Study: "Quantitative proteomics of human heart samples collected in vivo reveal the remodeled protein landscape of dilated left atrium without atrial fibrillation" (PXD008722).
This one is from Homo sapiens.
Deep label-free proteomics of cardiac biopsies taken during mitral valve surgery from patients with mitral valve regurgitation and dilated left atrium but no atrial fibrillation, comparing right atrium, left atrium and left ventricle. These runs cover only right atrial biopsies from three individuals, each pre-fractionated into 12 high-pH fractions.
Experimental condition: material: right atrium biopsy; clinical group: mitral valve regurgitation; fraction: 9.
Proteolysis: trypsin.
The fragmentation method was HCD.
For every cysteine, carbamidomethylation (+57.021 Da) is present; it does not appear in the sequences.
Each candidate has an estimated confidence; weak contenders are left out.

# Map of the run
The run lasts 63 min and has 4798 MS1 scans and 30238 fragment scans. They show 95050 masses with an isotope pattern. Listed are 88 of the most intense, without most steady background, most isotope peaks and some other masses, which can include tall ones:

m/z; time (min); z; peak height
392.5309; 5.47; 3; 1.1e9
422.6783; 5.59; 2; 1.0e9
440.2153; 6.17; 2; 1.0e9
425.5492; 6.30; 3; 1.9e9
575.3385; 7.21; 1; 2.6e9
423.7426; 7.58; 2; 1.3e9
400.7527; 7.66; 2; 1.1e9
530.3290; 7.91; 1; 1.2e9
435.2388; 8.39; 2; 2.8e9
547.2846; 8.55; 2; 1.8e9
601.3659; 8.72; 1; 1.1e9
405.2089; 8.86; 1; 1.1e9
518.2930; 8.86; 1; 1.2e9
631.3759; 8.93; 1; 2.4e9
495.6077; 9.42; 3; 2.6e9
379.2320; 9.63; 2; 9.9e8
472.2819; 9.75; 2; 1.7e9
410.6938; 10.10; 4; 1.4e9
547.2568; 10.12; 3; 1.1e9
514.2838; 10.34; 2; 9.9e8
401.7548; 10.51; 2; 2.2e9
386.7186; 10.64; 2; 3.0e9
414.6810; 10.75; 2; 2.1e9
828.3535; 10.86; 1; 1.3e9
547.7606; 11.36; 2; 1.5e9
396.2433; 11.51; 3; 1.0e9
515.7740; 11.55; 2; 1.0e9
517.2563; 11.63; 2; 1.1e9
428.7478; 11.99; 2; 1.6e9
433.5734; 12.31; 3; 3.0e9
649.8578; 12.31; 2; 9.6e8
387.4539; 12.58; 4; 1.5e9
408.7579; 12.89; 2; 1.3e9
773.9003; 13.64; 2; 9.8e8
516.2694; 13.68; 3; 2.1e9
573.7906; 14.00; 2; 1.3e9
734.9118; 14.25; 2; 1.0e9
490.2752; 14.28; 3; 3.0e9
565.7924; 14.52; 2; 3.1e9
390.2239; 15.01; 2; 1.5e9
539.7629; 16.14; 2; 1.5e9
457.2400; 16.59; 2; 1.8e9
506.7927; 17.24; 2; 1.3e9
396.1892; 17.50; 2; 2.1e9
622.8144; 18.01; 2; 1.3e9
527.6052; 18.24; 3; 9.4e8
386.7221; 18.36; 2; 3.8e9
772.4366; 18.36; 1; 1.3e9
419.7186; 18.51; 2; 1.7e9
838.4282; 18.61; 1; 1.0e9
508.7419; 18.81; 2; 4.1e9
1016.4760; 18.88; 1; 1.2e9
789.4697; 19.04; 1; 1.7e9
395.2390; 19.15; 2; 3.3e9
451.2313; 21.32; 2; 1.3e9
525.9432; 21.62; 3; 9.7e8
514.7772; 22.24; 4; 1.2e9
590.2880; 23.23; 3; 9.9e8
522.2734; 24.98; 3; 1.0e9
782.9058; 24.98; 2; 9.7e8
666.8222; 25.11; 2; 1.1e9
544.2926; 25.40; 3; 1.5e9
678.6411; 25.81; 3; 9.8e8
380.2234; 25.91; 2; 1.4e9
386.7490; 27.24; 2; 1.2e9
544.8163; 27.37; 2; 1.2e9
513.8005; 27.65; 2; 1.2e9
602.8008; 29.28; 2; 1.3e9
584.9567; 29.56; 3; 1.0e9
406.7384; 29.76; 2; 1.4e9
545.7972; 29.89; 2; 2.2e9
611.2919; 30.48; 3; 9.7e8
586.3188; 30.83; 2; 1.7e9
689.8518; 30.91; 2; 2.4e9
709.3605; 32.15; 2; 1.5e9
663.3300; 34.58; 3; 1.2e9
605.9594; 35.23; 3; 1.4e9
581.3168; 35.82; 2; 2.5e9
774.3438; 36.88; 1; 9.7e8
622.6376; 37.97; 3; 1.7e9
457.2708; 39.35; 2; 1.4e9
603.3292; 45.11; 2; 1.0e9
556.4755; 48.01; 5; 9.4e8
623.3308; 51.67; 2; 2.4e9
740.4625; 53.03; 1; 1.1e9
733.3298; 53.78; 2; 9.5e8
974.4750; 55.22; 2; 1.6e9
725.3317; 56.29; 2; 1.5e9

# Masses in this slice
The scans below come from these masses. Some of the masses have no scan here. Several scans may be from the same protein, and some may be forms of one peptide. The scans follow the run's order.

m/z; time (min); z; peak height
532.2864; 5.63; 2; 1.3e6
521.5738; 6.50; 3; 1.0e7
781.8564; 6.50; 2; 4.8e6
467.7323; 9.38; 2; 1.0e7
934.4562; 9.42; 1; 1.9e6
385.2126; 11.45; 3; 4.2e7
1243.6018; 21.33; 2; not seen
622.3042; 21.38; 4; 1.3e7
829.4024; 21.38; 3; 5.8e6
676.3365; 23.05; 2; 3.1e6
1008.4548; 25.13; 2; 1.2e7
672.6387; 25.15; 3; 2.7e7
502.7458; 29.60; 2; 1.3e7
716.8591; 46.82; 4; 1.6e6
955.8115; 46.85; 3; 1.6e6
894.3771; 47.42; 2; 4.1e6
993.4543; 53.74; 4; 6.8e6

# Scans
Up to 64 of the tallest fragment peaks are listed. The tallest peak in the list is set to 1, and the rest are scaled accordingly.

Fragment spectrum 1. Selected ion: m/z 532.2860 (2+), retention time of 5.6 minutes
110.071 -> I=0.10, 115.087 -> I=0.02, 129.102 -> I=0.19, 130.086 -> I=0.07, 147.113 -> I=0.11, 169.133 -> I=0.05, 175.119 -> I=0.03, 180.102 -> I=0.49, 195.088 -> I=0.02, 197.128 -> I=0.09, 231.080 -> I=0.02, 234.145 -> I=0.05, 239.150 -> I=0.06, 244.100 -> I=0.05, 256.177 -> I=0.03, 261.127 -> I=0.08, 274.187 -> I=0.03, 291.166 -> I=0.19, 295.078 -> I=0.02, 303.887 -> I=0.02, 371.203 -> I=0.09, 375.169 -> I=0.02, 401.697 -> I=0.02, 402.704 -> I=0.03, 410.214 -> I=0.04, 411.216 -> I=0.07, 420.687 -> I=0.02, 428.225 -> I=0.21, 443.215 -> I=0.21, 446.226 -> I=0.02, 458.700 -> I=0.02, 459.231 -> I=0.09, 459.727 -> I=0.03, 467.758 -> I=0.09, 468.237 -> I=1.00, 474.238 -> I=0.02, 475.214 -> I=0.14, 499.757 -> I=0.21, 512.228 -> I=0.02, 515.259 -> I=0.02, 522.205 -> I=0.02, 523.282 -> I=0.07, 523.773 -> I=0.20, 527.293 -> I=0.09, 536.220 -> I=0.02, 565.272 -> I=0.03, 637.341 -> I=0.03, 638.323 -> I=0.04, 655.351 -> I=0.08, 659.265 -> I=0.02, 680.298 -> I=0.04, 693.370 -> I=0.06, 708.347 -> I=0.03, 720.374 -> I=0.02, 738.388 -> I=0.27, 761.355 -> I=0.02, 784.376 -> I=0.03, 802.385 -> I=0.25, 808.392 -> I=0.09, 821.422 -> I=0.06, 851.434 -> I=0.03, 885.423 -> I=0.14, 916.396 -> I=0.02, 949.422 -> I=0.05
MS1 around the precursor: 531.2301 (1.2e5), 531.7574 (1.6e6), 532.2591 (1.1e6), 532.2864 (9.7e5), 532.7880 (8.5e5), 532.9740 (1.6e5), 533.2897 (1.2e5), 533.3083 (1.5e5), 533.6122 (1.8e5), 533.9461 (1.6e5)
Interpreted peaks:
147.11,y1 +K
693.37,y5
808.39,y6 +D
256.18,b2 +VR
371.20,b3 +D
761.36,b6 +W(+15.99)ST
459.23,b7(2+) +R
129.10,y1-18
130.09,y1-17
474.24,y7-17(2+)
239.15,b2-17
523.28,prec-18(2+)
523.77,prec-17(2+)
Call: VRDW(+15.99)STRK
P(correct): 0.50
Next best: none of these (confidence 0.50)

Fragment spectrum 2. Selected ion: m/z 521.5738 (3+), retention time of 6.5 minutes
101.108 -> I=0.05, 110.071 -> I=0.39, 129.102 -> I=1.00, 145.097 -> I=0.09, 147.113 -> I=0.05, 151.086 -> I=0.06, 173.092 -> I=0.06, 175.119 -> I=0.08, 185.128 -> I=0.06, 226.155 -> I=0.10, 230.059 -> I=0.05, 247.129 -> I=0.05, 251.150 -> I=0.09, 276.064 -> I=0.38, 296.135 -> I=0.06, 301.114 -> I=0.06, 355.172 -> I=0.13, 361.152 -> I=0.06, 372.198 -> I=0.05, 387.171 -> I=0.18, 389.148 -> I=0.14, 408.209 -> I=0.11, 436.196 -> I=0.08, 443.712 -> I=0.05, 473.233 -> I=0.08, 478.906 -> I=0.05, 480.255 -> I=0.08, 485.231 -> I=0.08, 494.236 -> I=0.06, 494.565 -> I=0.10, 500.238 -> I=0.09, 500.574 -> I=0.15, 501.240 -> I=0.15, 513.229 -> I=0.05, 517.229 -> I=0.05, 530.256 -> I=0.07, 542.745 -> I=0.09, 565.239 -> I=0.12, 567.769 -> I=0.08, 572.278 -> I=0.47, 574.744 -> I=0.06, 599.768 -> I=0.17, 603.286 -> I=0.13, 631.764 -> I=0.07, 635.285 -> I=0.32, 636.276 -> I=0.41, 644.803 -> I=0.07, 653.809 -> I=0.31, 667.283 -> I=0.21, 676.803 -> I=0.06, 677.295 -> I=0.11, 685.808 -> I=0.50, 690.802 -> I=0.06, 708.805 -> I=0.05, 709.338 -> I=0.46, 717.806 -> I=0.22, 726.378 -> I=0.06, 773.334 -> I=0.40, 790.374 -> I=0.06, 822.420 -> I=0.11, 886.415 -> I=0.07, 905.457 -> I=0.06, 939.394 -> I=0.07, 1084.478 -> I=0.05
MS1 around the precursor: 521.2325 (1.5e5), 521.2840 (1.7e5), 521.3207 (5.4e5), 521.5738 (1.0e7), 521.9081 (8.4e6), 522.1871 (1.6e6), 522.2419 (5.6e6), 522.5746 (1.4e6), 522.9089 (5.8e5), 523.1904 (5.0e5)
Interpreted peaks:
175.12,y1 +R
436.20,y3 +NM(+15.99)
565.24,y4 +E
636.28,y5 +A
773.33,y6 +H
387.17,y6(2+)
886.42,y7 +I
443.71,y7(2+)
517.23,y8(2+) +M(+15.99)
574.74,y9(2+) +D
631.76,y10(2+) +N
667.28,y11(2+) +A
717.81,y12(2+) +T
530.26,b5
677.30,b6 +M(+15.99)
790.37,b7 +I
372.20,y3-64
501.24,y4-64
572.28,y5-64
709.34,y6-64
355.17,y6-64(2+)
822.42,y7-64
485.23,y8-64(2+)
1084.48,y9-64
542.75,y9-64(2+)
599.77,y10-64(2+)
635.29,y11-64(2+)
685.81,y12-64(2+)
708.81,y12-18(2+)
513.23,b5-17
726.38,b7-64
101.11,a1
500.24,prec-64(3+)
301.11,internal AND
110.07,immonium H
500.57,prec-64(3+) M+1
Call: KTANDM(+15.99)IHAENM(+15.99)R
P(correct): 0.99

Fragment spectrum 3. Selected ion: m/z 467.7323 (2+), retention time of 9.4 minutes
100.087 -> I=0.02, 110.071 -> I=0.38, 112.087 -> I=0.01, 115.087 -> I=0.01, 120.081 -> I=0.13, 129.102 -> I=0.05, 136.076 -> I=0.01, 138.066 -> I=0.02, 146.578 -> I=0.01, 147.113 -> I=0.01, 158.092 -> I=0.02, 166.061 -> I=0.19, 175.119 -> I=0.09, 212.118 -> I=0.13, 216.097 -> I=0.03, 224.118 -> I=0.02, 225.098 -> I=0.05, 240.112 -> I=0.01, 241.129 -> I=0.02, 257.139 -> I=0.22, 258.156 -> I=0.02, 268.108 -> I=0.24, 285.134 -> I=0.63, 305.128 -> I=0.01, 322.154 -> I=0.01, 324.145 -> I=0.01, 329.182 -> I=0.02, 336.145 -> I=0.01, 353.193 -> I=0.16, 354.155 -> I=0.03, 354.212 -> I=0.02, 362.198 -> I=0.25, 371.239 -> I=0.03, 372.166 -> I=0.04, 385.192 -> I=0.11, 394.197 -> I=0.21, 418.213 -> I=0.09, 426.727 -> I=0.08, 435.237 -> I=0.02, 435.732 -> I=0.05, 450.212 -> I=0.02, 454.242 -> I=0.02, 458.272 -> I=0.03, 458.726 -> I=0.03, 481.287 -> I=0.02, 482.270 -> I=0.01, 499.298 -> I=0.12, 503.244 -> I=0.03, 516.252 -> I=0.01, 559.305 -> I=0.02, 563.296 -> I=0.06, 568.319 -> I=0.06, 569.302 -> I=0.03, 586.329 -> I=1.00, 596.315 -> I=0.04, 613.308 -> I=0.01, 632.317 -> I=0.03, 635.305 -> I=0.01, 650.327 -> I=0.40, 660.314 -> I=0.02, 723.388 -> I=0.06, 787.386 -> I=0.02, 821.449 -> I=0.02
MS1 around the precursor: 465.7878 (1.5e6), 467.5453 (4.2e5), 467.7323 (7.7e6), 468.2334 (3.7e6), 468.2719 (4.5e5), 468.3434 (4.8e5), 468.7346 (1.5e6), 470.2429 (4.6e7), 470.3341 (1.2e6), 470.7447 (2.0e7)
Interpreted peaks:
175.12,y1 +R
322.15,y2 +M(+15.99)
435.24,y3 +L
563.30,y4 +Q
650.33,y5 +S
787.39,y6 +H
394.20,y6(2+)
285.13,b2 +FH
372.17,b3 +S
613.31,b5 +QL
158.09,y1-17
258.16,y2-64
305.13,y2-17
371.24,y3-64
418.21,y3-17
499.30,y4-64
586.33,y5-64
632.32,y5-18
723.39,y6-64
362.20,y6-64(2+)
385.19,y6-18(2+)
354.16,b3-18
257.14,a2
435.73,prec-64(2+)
458.73,prec-18(2+)
216.10,internal SQ
225.10,internal HS
329.18,internal SQL
110.07,immonium H
112.09,immonium R-17
120.08,immonium F
Call: FHSQLM(+15.99)R
P(correct): 0.99

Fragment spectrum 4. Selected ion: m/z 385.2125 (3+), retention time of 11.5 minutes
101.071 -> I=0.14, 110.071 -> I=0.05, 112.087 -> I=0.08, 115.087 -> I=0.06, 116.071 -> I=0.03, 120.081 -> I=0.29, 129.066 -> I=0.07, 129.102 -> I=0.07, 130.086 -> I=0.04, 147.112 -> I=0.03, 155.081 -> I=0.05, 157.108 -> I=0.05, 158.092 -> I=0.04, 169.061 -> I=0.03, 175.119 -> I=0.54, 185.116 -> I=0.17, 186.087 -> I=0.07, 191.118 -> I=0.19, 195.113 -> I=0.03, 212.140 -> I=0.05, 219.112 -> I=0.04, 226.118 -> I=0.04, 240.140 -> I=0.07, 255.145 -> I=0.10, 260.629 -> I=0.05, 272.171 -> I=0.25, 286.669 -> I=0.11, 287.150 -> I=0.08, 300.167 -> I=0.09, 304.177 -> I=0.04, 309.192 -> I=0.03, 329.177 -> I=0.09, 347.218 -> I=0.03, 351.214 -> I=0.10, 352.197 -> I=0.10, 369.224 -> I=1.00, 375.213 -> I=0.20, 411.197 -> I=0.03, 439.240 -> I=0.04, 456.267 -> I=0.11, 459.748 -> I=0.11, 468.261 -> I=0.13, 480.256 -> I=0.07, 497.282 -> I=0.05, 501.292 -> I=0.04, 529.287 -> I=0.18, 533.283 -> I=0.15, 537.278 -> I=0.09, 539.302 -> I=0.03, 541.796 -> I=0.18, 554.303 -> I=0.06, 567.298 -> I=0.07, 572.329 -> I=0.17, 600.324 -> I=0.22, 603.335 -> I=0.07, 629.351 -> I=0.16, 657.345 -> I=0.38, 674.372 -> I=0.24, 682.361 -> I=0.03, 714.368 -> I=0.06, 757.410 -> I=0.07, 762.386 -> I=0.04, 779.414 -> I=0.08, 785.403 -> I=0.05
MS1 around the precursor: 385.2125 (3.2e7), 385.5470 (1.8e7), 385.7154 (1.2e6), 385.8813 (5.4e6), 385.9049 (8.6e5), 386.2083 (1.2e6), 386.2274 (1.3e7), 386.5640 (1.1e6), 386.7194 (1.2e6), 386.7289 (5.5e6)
Interpreted peaks:
147.11,y1 +K
779.41,y7
468.26,y8(2+) +R
541.80,y9(2+) +F
219.11,b2 +AF
375.21,b3 +R
533.28,b5 +AS
129.10,y1-18
130.09,y1-17
603.34,y5-18
762.39,y7-17
459.75,y8-17(2+)
191.12,a2
347.22,a3
110.07,immonium H
112.09,immonium R-17
120.08,immonium F
Call: AFRASSHLHK
P(correct): 0.80
Next best: none of these (confidence 0.20)

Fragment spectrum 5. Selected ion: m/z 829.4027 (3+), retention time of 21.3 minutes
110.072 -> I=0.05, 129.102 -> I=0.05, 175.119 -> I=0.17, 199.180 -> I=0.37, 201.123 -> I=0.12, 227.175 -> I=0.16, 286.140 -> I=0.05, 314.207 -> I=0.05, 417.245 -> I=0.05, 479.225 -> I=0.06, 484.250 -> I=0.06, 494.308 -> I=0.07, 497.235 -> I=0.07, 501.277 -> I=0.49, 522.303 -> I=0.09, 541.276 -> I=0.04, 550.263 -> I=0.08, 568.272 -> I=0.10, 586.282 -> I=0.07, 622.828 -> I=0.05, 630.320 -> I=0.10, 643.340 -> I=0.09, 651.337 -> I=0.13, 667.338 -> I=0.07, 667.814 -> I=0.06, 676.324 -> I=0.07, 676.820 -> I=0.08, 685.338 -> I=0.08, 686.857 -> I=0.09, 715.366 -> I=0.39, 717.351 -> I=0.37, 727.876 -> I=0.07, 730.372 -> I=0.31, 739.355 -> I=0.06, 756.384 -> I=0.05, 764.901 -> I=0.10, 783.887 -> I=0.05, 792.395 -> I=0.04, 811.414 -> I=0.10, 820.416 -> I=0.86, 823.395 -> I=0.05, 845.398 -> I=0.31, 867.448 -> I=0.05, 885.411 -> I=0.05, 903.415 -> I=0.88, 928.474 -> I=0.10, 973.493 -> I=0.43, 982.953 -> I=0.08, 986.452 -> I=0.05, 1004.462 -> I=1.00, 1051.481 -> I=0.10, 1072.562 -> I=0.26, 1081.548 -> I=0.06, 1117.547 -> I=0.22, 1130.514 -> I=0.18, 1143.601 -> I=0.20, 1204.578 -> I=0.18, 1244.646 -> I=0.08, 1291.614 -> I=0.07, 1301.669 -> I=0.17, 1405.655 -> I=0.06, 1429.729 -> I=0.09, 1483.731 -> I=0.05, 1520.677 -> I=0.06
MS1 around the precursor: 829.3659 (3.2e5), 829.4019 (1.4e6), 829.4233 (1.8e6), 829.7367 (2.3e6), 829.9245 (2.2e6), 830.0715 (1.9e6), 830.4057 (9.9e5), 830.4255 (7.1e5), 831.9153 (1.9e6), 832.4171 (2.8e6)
Interpreted peaks:
175.12,y1 +R
501.28,y4 +PQT
630.32,y5 +E
717.35,y6 +S
903.42,y8 +GE
1004.46,y9 +T
1117.55,y10 +L
1204.58,y11 +S
1291.61,y12 +S
1405.66,y13 +N
1520.68,y14 +D
982.95,y18(2+)
1051.48,y19(2+) +H
1130.51,y21(2+) +SA
227.18,b2 +II
314.21,b3 +S
522.30,b5 +AH
739.36,b7 +GC
867.45,b8 +K
1081.55,b10 +VD
541.28,b10(2+)
792.40,b15(2+)
484.25,y4-17
986.45,y9-18
676.32,b13-18(2+)
676.82,b13-17(2+)
783.89,b15-17(2+)
199.18,a2
494.31,a5
823.40,prec-18(3+)
201.12,internal IS
110.07,immonium H
Call: IISAHGCKVDNSSLTGESEPQTR
P(correct): 0.99
Probably co-isolated: EVGAGTAVKDSPEIER (2+), giving b3 286.14, y3 417.25, b7 586.28, y5 643.34, y6 730.37, y7 845.40, b10 928.47, y8 973.49, y9 1072.56, y10 1143.60, y11 1244.65, y12 1301.67, y14 1429.73, b15 1483.73

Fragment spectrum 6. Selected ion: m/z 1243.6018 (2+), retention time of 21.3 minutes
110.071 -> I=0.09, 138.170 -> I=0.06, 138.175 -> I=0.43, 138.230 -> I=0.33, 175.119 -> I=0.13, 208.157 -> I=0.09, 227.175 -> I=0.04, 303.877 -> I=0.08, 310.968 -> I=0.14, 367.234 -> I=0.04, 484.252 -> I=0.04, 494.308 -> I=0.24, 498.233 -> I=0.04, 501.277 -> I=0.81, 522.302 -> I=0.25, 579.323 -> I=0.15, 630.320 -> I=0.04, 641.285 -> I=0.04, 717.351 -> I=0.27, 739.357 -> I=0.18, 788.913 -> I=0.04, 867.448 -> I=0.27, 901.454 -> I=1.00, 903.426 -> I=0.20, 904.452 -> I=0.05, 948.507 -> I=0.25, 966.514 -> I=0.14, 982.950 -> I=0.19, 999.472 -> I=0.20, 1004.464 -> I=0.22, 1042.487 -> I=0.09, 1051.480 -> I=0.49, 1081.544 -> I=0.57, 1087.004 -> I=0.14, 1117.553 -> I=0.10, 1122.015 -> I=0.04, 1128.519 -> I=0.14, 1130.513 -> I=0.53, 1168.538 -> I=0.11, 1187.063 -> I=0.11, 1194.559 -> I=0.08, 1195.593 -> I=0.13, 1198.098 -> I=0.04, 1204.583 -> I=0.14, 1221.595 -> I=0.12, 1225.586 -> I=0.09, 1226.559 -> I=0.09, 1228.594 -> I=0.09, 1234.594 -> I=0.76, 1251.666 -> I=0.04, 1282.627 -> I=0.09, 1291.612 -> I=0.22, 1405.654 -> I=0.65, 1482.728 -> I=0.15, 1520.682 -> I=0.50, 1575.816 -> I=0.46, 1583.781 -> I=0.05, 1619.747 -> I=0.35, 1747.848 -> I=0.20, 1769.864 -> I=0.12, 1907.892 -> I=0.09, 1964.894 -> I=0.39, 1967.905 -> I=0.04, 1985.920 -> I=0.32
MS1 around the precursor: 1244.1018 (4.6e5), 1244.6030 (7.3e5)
The same neutral mass as scan 5, at another charge and at about the same time. The peaks in common include scan 5's y10, y11, y12, y13, y14, y18(2+), y19(2+) and y21(2+).
Interpreted peaks:
175.12,y1 +R
501.28,y4 +PQT
630.32,y5 +E
717.35,y6 +S
1004.46,y9 +TGE
1117.55,y10 +L
1204.58,y11 +S
1291.61,y12 +S
1405.65,y13 +N
1520.68,y14 +D
1619.75,y15 +V
1747.85,y16 +K
1907.89,y17 +C
1964.89,y18 +G
982.95,y18(2+)
1051.48,y19(2+) +H
1087.00,y20(2+) +A
1130.51,y21(2+) +S
1187.06,y22(2+) +I
227.18,b2 +II
522.30,b5 +SAH
579.32,b6 +G
739.36,b7 +C
867.45,b8 +K
966.51,b9 +V
1081.54,b10 +D
1195.59,b11 +N
1282.63,b12 +S
1482.73,b14 +SL
1583.78,b15 +T
1769.86,b17 +GE
1985.92,b19 +SE
484.25,y4-17
1042.49,y19-18(2+)
1122.02,y21-17(2+)
367.23,b4-18
948.51,b9-18
1967.91,b19-18
494.31,a5
1234.59,prec-18(2+)
110.07,immonium H
Call: IISAHGCKVDNSSLTGESEPQTR
P(correct): 0.99

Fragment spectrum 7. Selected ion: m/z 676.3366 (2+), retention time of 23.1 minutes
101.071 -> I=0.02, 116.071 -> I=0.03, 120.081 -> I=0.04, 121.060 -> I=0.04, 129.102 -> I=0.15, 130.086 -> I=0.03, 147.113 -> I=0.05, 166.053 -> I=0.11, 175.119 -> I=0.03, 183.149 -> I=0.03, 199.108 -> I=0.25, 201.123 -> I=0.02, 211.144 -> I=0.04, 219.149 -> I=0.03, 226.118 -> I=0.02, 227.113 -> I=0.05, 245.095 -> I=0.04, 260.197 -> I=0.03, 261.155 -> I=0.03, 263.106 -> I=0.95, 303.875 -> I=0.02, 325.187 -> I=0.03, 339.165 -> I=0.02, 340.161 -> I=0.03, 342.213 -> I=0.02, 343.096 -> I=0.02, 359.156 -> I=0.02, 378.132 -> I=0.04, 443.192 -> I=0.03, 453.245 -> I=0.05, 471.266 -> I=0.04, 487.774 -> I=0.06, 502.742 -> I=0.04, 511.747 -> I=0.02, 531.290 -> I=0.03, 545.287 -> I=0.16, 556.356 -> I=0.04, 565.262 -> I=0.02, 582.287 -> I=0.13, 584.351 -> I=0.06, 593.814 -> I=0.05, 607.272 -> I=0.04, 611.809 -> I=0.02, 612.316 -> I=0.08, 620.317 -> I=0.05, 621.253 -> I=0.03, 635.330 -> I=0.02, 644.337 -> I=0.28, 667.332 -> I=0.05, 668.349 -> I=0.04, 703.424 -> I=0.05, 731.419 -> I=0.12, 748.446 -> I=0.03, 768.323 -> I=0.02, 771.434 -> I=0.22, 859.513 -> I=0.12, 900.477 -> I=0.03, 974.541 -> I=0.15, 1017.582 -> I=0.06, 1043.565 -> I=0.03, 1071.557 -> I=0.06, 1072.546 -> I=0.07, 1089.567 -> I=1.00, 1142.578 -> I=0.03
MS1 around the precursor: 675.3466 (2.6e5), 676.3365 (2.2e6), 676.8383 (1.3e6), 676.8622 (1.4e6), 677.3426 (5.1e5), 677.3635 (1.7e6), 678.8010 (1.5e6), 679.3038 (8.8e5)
Interpreted peaks:
166.05,y1 +M(+15.99)
263.11,y2 +P
378.13,y3 +D
621.25,y5 +KD
768.32,y6 +F
471.27,b4
584.35,b5 +L
731.42,b6 +F
859.51,b7 +K
974.54,b8 +D
487.77,b8(2+)
1089.57,b9 +D
545.29,b9(2+)
593.81,b10(2+) +P
199.11,y2-64
245.10,y2-18
227.11,b2-17
1071.56,b9-18
1072.55,b9-17
556.36,a5
703.42,a6
644.34,prec-64(2+)
667.33,prec-18(2+)
359.16,internal KDD
101.07,immonium Q
120.08,immonium F
Call: SRVQLFKDDPM(+15.99)
P(correct): 0.99

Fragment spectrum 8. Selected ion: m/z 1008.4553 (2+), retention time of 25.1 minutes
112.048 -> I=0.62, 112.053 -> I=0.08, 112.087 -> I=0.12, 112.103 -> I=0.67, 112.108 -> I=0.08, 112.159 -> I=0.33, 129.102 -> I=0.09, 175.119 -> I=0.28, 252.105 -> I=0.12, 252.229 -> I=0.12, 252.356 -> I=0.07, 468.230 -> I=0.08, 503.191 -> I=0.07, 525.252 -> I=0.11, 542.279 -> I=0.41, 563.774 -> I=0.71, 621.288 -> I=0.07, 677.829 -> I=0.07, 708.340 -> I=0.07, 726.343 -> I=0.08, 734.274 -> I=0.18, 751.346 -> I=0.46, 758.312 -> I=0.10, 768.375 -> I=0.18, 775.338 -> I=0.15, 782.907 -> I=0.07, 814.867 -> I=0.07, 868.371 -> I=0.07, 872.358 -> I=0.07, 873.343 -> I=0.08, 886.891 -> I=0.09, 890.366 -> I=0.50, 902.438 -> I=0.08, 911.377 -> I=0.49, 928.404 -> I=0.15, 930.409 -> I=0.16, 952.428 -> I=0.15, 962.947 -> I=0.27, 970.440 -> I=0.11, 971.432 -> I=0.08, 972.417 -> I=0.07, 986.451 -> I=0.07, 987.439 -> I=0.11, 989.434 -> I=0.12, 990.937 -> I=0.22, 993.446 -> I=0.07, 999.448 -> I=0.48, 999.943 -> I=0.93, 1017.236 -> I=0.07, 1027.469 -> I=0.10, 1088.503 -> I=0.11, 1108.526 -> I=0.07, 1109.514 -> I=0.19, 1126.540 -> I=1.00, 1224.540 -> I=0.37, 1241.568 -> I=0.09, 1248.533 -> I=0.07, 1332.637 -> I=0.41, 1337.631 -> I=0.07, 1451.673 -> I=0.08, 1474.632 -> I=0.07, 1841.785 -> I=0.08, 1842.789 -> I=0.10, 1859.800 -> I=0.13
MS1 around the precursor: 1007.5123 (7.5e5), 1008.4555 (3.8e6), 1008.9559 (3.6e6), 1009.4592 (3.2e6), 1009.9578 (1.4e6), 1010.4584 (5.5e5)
Interpreted peaks:
175.12,y1 +R
542.28,y5
768.38,y7 +PE
928.40,y8 +C
1027.47,y9 +V
1126.54,y10 +V
563.77,y10(2+)
1241.57,y11 +D
621.29,y11(2+)
677.83,y12(2+) +I
814.87,y14(2+) +CN
886.89,y16(2+) +GS
1859.80,y17 +S
930.41,y17(2+)
775.34,b8
890.37,b9 +D
989.43,b10 +V
1088.50,b11 +V
1248.53,b12 +C
1474.63,b14 +PE
1841.79,b18
468.23,y4-17
525.25,y5-17
751.35,y7-17
911.38,y8-17
1108.53,y10-18
1109.51,y10-17
1224.54,y11-17
1337.63,y12-17
1451.67,y13-17
726.34,y13-17(2+)
1842.79,y17-17
758.31,b8-17
872.36,b9-18
873.34,b9-17
971.43,b10-18
129.10,a2
999.45,prec-18(2+)
999.94,prec-17(2+)
503.19,internal CNID
112.09,immonium R-17
Call: GVSGSCNIDVVCPEGD(-18.01)GRR
P(correct): 0.85
Next best: none of these (confidence 0.15)

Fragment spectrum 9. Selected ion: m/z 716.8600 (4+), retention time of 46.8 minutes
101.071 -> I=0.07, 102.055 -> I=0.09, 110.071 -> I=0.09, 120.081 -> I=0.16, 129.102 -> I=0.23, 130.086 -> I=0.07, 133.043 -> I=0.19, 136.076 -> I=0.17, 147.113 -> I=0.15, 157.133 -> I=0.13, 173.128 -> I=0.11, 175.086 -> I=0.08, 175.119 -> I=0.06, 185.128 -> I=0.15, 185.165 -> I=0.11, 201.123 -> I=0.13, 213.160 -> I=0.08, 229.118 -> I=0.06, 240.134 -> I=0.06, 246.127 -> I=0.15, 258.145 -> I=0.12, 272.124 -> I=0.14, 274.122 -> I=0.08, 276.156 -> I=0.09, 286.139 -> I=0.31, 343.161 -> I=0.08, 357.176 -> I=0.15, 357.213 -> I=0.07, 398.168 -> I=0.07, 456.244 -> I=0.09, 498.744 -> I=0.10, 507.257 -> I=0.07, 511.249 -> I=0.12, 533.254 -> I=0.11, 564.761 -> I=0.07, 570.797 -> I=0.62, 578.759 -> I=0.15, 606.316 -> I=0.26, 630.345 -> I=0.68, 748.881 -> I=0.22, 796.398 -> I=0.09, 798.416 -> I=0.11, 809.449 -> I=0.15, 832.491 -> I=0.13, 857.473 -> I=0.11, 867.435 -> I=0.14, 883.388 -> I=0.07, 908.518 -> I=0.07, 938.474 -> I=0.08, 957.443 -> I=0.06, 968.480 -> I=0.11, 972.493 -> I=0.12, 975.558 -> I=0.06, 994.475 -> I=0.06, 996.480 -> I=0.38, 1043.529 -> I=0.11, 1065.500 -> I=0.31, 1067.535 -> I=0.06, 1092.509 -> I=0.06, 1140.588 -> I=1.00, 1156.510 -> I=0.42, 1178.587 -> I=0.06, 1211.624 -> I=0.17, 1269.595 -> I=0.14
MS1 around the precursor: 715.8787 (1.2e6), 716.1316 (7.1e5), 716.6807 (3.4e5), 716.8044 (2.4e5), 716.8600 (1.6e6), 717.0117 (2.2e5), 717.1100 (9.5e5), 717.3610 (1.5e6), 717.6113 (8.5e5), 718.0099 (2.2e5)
Interpreted peaks:
147.11,y1 +K
276.16,y2 +E
630.35,y5 +PKE
857.47,y7 +NI
972.49,y8 +D
1043.53,y9 +A
1140.59,y10 +P
570.80,y10(2+)
1211.62,y11 +A
606.32,y11(2+)
748.88,y14(2+) +GDI
798.42,y15(2+) +V
185.13,b2 +LA
796.40,b7
867.44,b8 +A
996.48,b9 +E
498.74,b9(2+)
1156.51,b10 +C
578.76,b10(2+)
1269.60,b11 +I
129.10,y1-18
130.09,y1-17
258.15,y2-18
1092.51,b10-64
157.13,a2
968.48,a9
185.17,internal LV-28
201.12,internal DI-28
213.16,internal LV
229.12,internal DI
240.13,internal APA
246.13,internal CI-28
272.12,internal VGD
274.12,internal CI
286.14,internal GDI
343.16,internal DNI
357.18,internal GDIA
398.17,internal PADN
511.25,internal PADNI
102.06,immonium E
110.07,immonium H
133.04,immonium C(cam)
Call: LALVHDM(+15.99)AECIVGDIAPADNIPKEEK
P(correct): 0.99

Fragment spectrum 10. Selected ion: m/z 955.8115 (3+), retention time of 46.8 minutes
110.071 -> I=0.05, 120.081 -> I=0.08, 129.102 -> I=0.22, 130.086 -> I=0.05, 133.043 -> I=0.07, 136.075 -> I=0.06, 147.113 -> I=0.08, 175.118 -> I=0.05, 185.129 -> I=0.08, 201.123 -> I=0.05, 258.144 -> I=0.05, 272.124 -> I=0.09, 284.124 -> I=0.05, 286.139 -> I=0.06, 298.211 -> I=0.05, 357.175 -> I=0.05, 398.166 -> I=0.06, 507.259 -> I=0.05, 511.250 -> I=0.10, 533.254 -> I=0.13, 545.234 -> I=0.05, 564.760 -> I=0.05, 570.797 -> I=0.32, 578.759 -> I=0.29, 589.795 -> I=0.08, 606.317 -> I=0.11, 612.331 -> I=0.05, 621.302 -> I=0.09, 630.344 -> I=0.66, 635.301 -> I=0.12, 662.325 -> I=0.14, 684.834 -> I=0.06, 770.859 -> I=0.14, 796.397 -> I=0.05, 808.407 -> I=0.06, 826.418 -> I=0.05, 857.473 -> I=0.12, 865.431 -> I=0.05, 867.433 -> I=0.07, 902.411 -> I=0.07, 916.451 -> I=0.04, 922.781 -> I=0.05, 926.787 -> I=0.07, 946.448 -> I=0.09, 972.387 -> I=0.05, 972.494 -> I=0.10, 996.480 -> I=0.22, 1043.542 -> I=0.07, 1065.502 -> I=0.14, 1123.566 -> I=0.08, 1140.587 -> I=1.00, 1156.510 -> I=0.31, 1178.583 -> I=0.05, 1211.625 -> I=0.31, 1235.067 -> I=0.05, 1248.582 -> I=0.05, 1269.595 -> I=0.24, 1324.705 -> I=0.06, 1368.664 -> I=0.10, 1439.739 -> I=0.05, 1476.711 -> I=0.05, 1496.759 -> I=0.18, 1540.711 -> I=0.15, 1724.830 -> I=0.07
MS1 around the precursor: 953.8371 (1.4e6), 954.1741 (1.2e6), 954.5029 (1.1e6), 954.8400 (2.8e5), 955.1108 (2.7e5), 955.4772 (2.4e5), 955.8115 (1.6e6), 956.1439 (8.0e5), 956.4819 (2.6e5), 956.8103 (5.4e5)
Interpreted peaks:
147.11,y1 +K
630.34,y5
857.47,y7 +NI
972.49,y8 +D
1043.54,y9 +A
1140.59,y10 +P
570.80,y10(2+)
1211.63,y11 +A
606.32,y11(2+)
1324.71,y12 +I
1439.74,y13 +D
1496.76,y14 +G
185.13,b2 +LA
298.21,b3 +L
796.40,b7
867.43,b8 +A
996.48,b9 +E
1156.51,b10 +C
578.76,b10(2+)
1269.60,b11 +I
635.30,b11(2+)
1368.66,b12 +V
684.83,b12(2+)
1540.71,b14 +GD
770.86,b14(2+)
1724.83,b16 +IA
129.10,y1-18
130.09,y1-17
258.14,y2-18
612.33,y5-18
1123.57,y10-17
1476.71,b14-64
272.12,internal VGD
284.12,internal PAD
286.14,internal GDI
357.18,internal GDIA
398.17,internal PADN
511.25,internal PADNI
110.07,immonium H
133.04,immonium C(cam)
Call: LALVHDM(+15.99)AECIVGDIAPADNIPKEEK picked at isotope +1
P(correct): 0.95

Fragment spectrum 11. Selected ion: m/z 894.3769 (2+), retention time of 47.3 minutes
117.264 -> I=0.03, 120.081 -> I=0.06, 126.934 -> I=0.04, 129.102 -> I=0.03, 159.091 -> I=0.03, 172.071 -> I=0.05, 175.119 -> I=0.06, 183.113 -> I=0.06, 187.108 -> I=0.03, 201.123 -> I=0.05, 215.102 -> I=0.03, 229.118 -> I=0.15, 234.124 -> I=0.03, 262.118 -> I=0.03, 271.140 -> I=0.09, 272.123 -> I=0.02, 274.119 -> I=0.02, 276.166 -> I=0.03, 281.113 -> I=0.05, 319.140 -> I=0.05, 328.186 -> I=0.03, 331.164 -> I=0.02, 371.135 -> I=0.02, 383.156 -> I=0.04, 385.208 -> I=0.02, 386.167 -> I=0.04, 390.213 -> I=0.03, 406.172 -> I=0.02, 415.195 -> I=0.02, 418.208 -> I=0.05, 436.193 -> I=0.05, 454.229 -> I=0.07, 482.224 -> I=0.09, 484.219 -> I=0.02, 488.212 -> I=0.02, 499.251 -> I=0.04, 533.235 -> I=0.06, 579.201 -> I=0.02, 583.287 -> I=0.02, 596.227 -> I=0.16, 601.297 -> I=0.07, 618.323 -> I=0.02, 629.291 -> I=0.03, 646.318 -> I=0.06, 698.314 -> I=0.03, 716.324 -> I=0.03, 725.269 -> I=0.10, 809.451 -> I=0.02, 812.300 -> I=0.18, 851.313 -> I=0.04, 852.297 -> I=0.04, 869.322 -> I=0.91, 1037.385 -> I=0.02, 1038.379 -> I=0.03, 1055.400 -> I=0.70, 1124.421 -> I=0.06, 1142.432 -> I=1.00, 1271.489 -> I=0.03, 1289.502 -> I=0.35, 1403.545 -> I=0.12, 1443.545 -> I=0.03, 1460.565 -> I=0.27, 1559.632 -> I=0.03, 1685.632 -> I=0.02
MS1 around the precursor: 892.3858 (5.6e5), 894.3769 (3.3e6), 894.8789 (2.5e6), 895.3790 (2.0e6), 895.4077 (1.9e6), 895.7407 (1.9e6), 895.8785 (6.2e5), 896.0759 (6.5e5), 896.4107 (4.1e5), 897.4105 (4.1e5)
Interpreted peaks:
175.12,y1 +R
276.17,y2 +T
436.19,y3 +C
596.23,y4 +C
725.27,y5 +E
812.30,y6 +S
869.32,y7 +G
1055.40,y8 +W
1142.43,y9 +S
1289.50,y10 +F
1403.55,y11 +N
1460.57,y12 +G
1559.63,y13 +V
229.12,b2 +LD
328.19,b3 +V
385.21,b4 +G
499.25,b5 +N
646.32,b6 +F
579.20,y4-17
851.31,y7-18
852.30,y7-17
1037.39,y8-18
1038.38,y8-17
1124.42,y9-18
1271.49,y10-18
1443.55,y12-17
482.22,b5-17
629.29,b6-17
716.32,b7-17
201.12,a2
618.32,a6
172.07,internal GN
187.11,internal DV-28
215.10,internal DV
234.12,internal NF-28
262.12,internal NF
271.14,internal VGN
272.12,internal DVG
274.12,internal SW
319.14,internal GNF
386.17,internal DVGN
406.17,internal GNFS
418.21,internal VGNF
120.08,immonium F
159.09,immonium W
Call: LDVGNFSWGSECCTR
P(correct): 0.99

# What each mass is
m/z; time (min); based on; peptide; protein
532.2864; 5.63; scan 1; VRDW(+15.99)STRK (only a guess); ILK, if the peptide is right
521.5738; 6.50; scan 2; KTANDM(+15.99)IHAENM(+15.99)R; MSN
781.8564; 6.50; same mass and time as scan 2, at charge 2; KTANDM(+15.99)IHAENM(+15.99)R; MSN
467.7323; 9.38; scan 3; FHSQLM(+15.99)R; SRP9
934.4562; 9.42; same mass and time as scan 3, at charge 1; FHSQLM(+15.99)R; SRP9
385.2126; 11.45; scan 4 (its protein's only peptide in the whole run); AFRASSHLHK (uncertain); ZNF778, if the peptide is right (rests on one peptide)
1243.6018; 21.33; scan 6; IISAHGCKVDNSSLTGESEPQTR; ATP1A3
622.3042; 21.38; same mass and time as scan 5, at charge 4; IISAHGCKVDNSSLTGESEPQTR; ATP1A3
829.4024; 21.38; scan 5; IISAHGCKVDNSSLTGESEPQTR; ATP1A3
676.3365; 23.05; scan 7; SRVQLFKDDPM(+15.99); SAMHD1
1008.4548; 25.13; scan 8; GVSGSCNIDVVCPEGD(-18.01)GRR; Protease 1 (P15636) of Achromobacter lyticus, a contaminant
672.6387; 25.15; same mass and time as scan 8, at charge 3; GVSGSCNIDVVCPEGD(-18.01)GRR; Protease 1 (P15636) of Achromobacter lyticus, a contaminant
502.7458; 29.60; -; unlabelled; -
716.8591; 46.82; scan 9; LALVHDM(+15.99)AECIVGDIAPADNIPKEEK; HDDC2
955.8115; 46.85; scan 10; LALVHDM(+15.99)AECIVGDIAPADNIPKEEK picked at isotope +1; HDDC2
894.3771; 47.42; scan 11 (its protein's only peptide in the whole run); LDVGNFSWGSECCTR; RPS8 (rests on one peptide)
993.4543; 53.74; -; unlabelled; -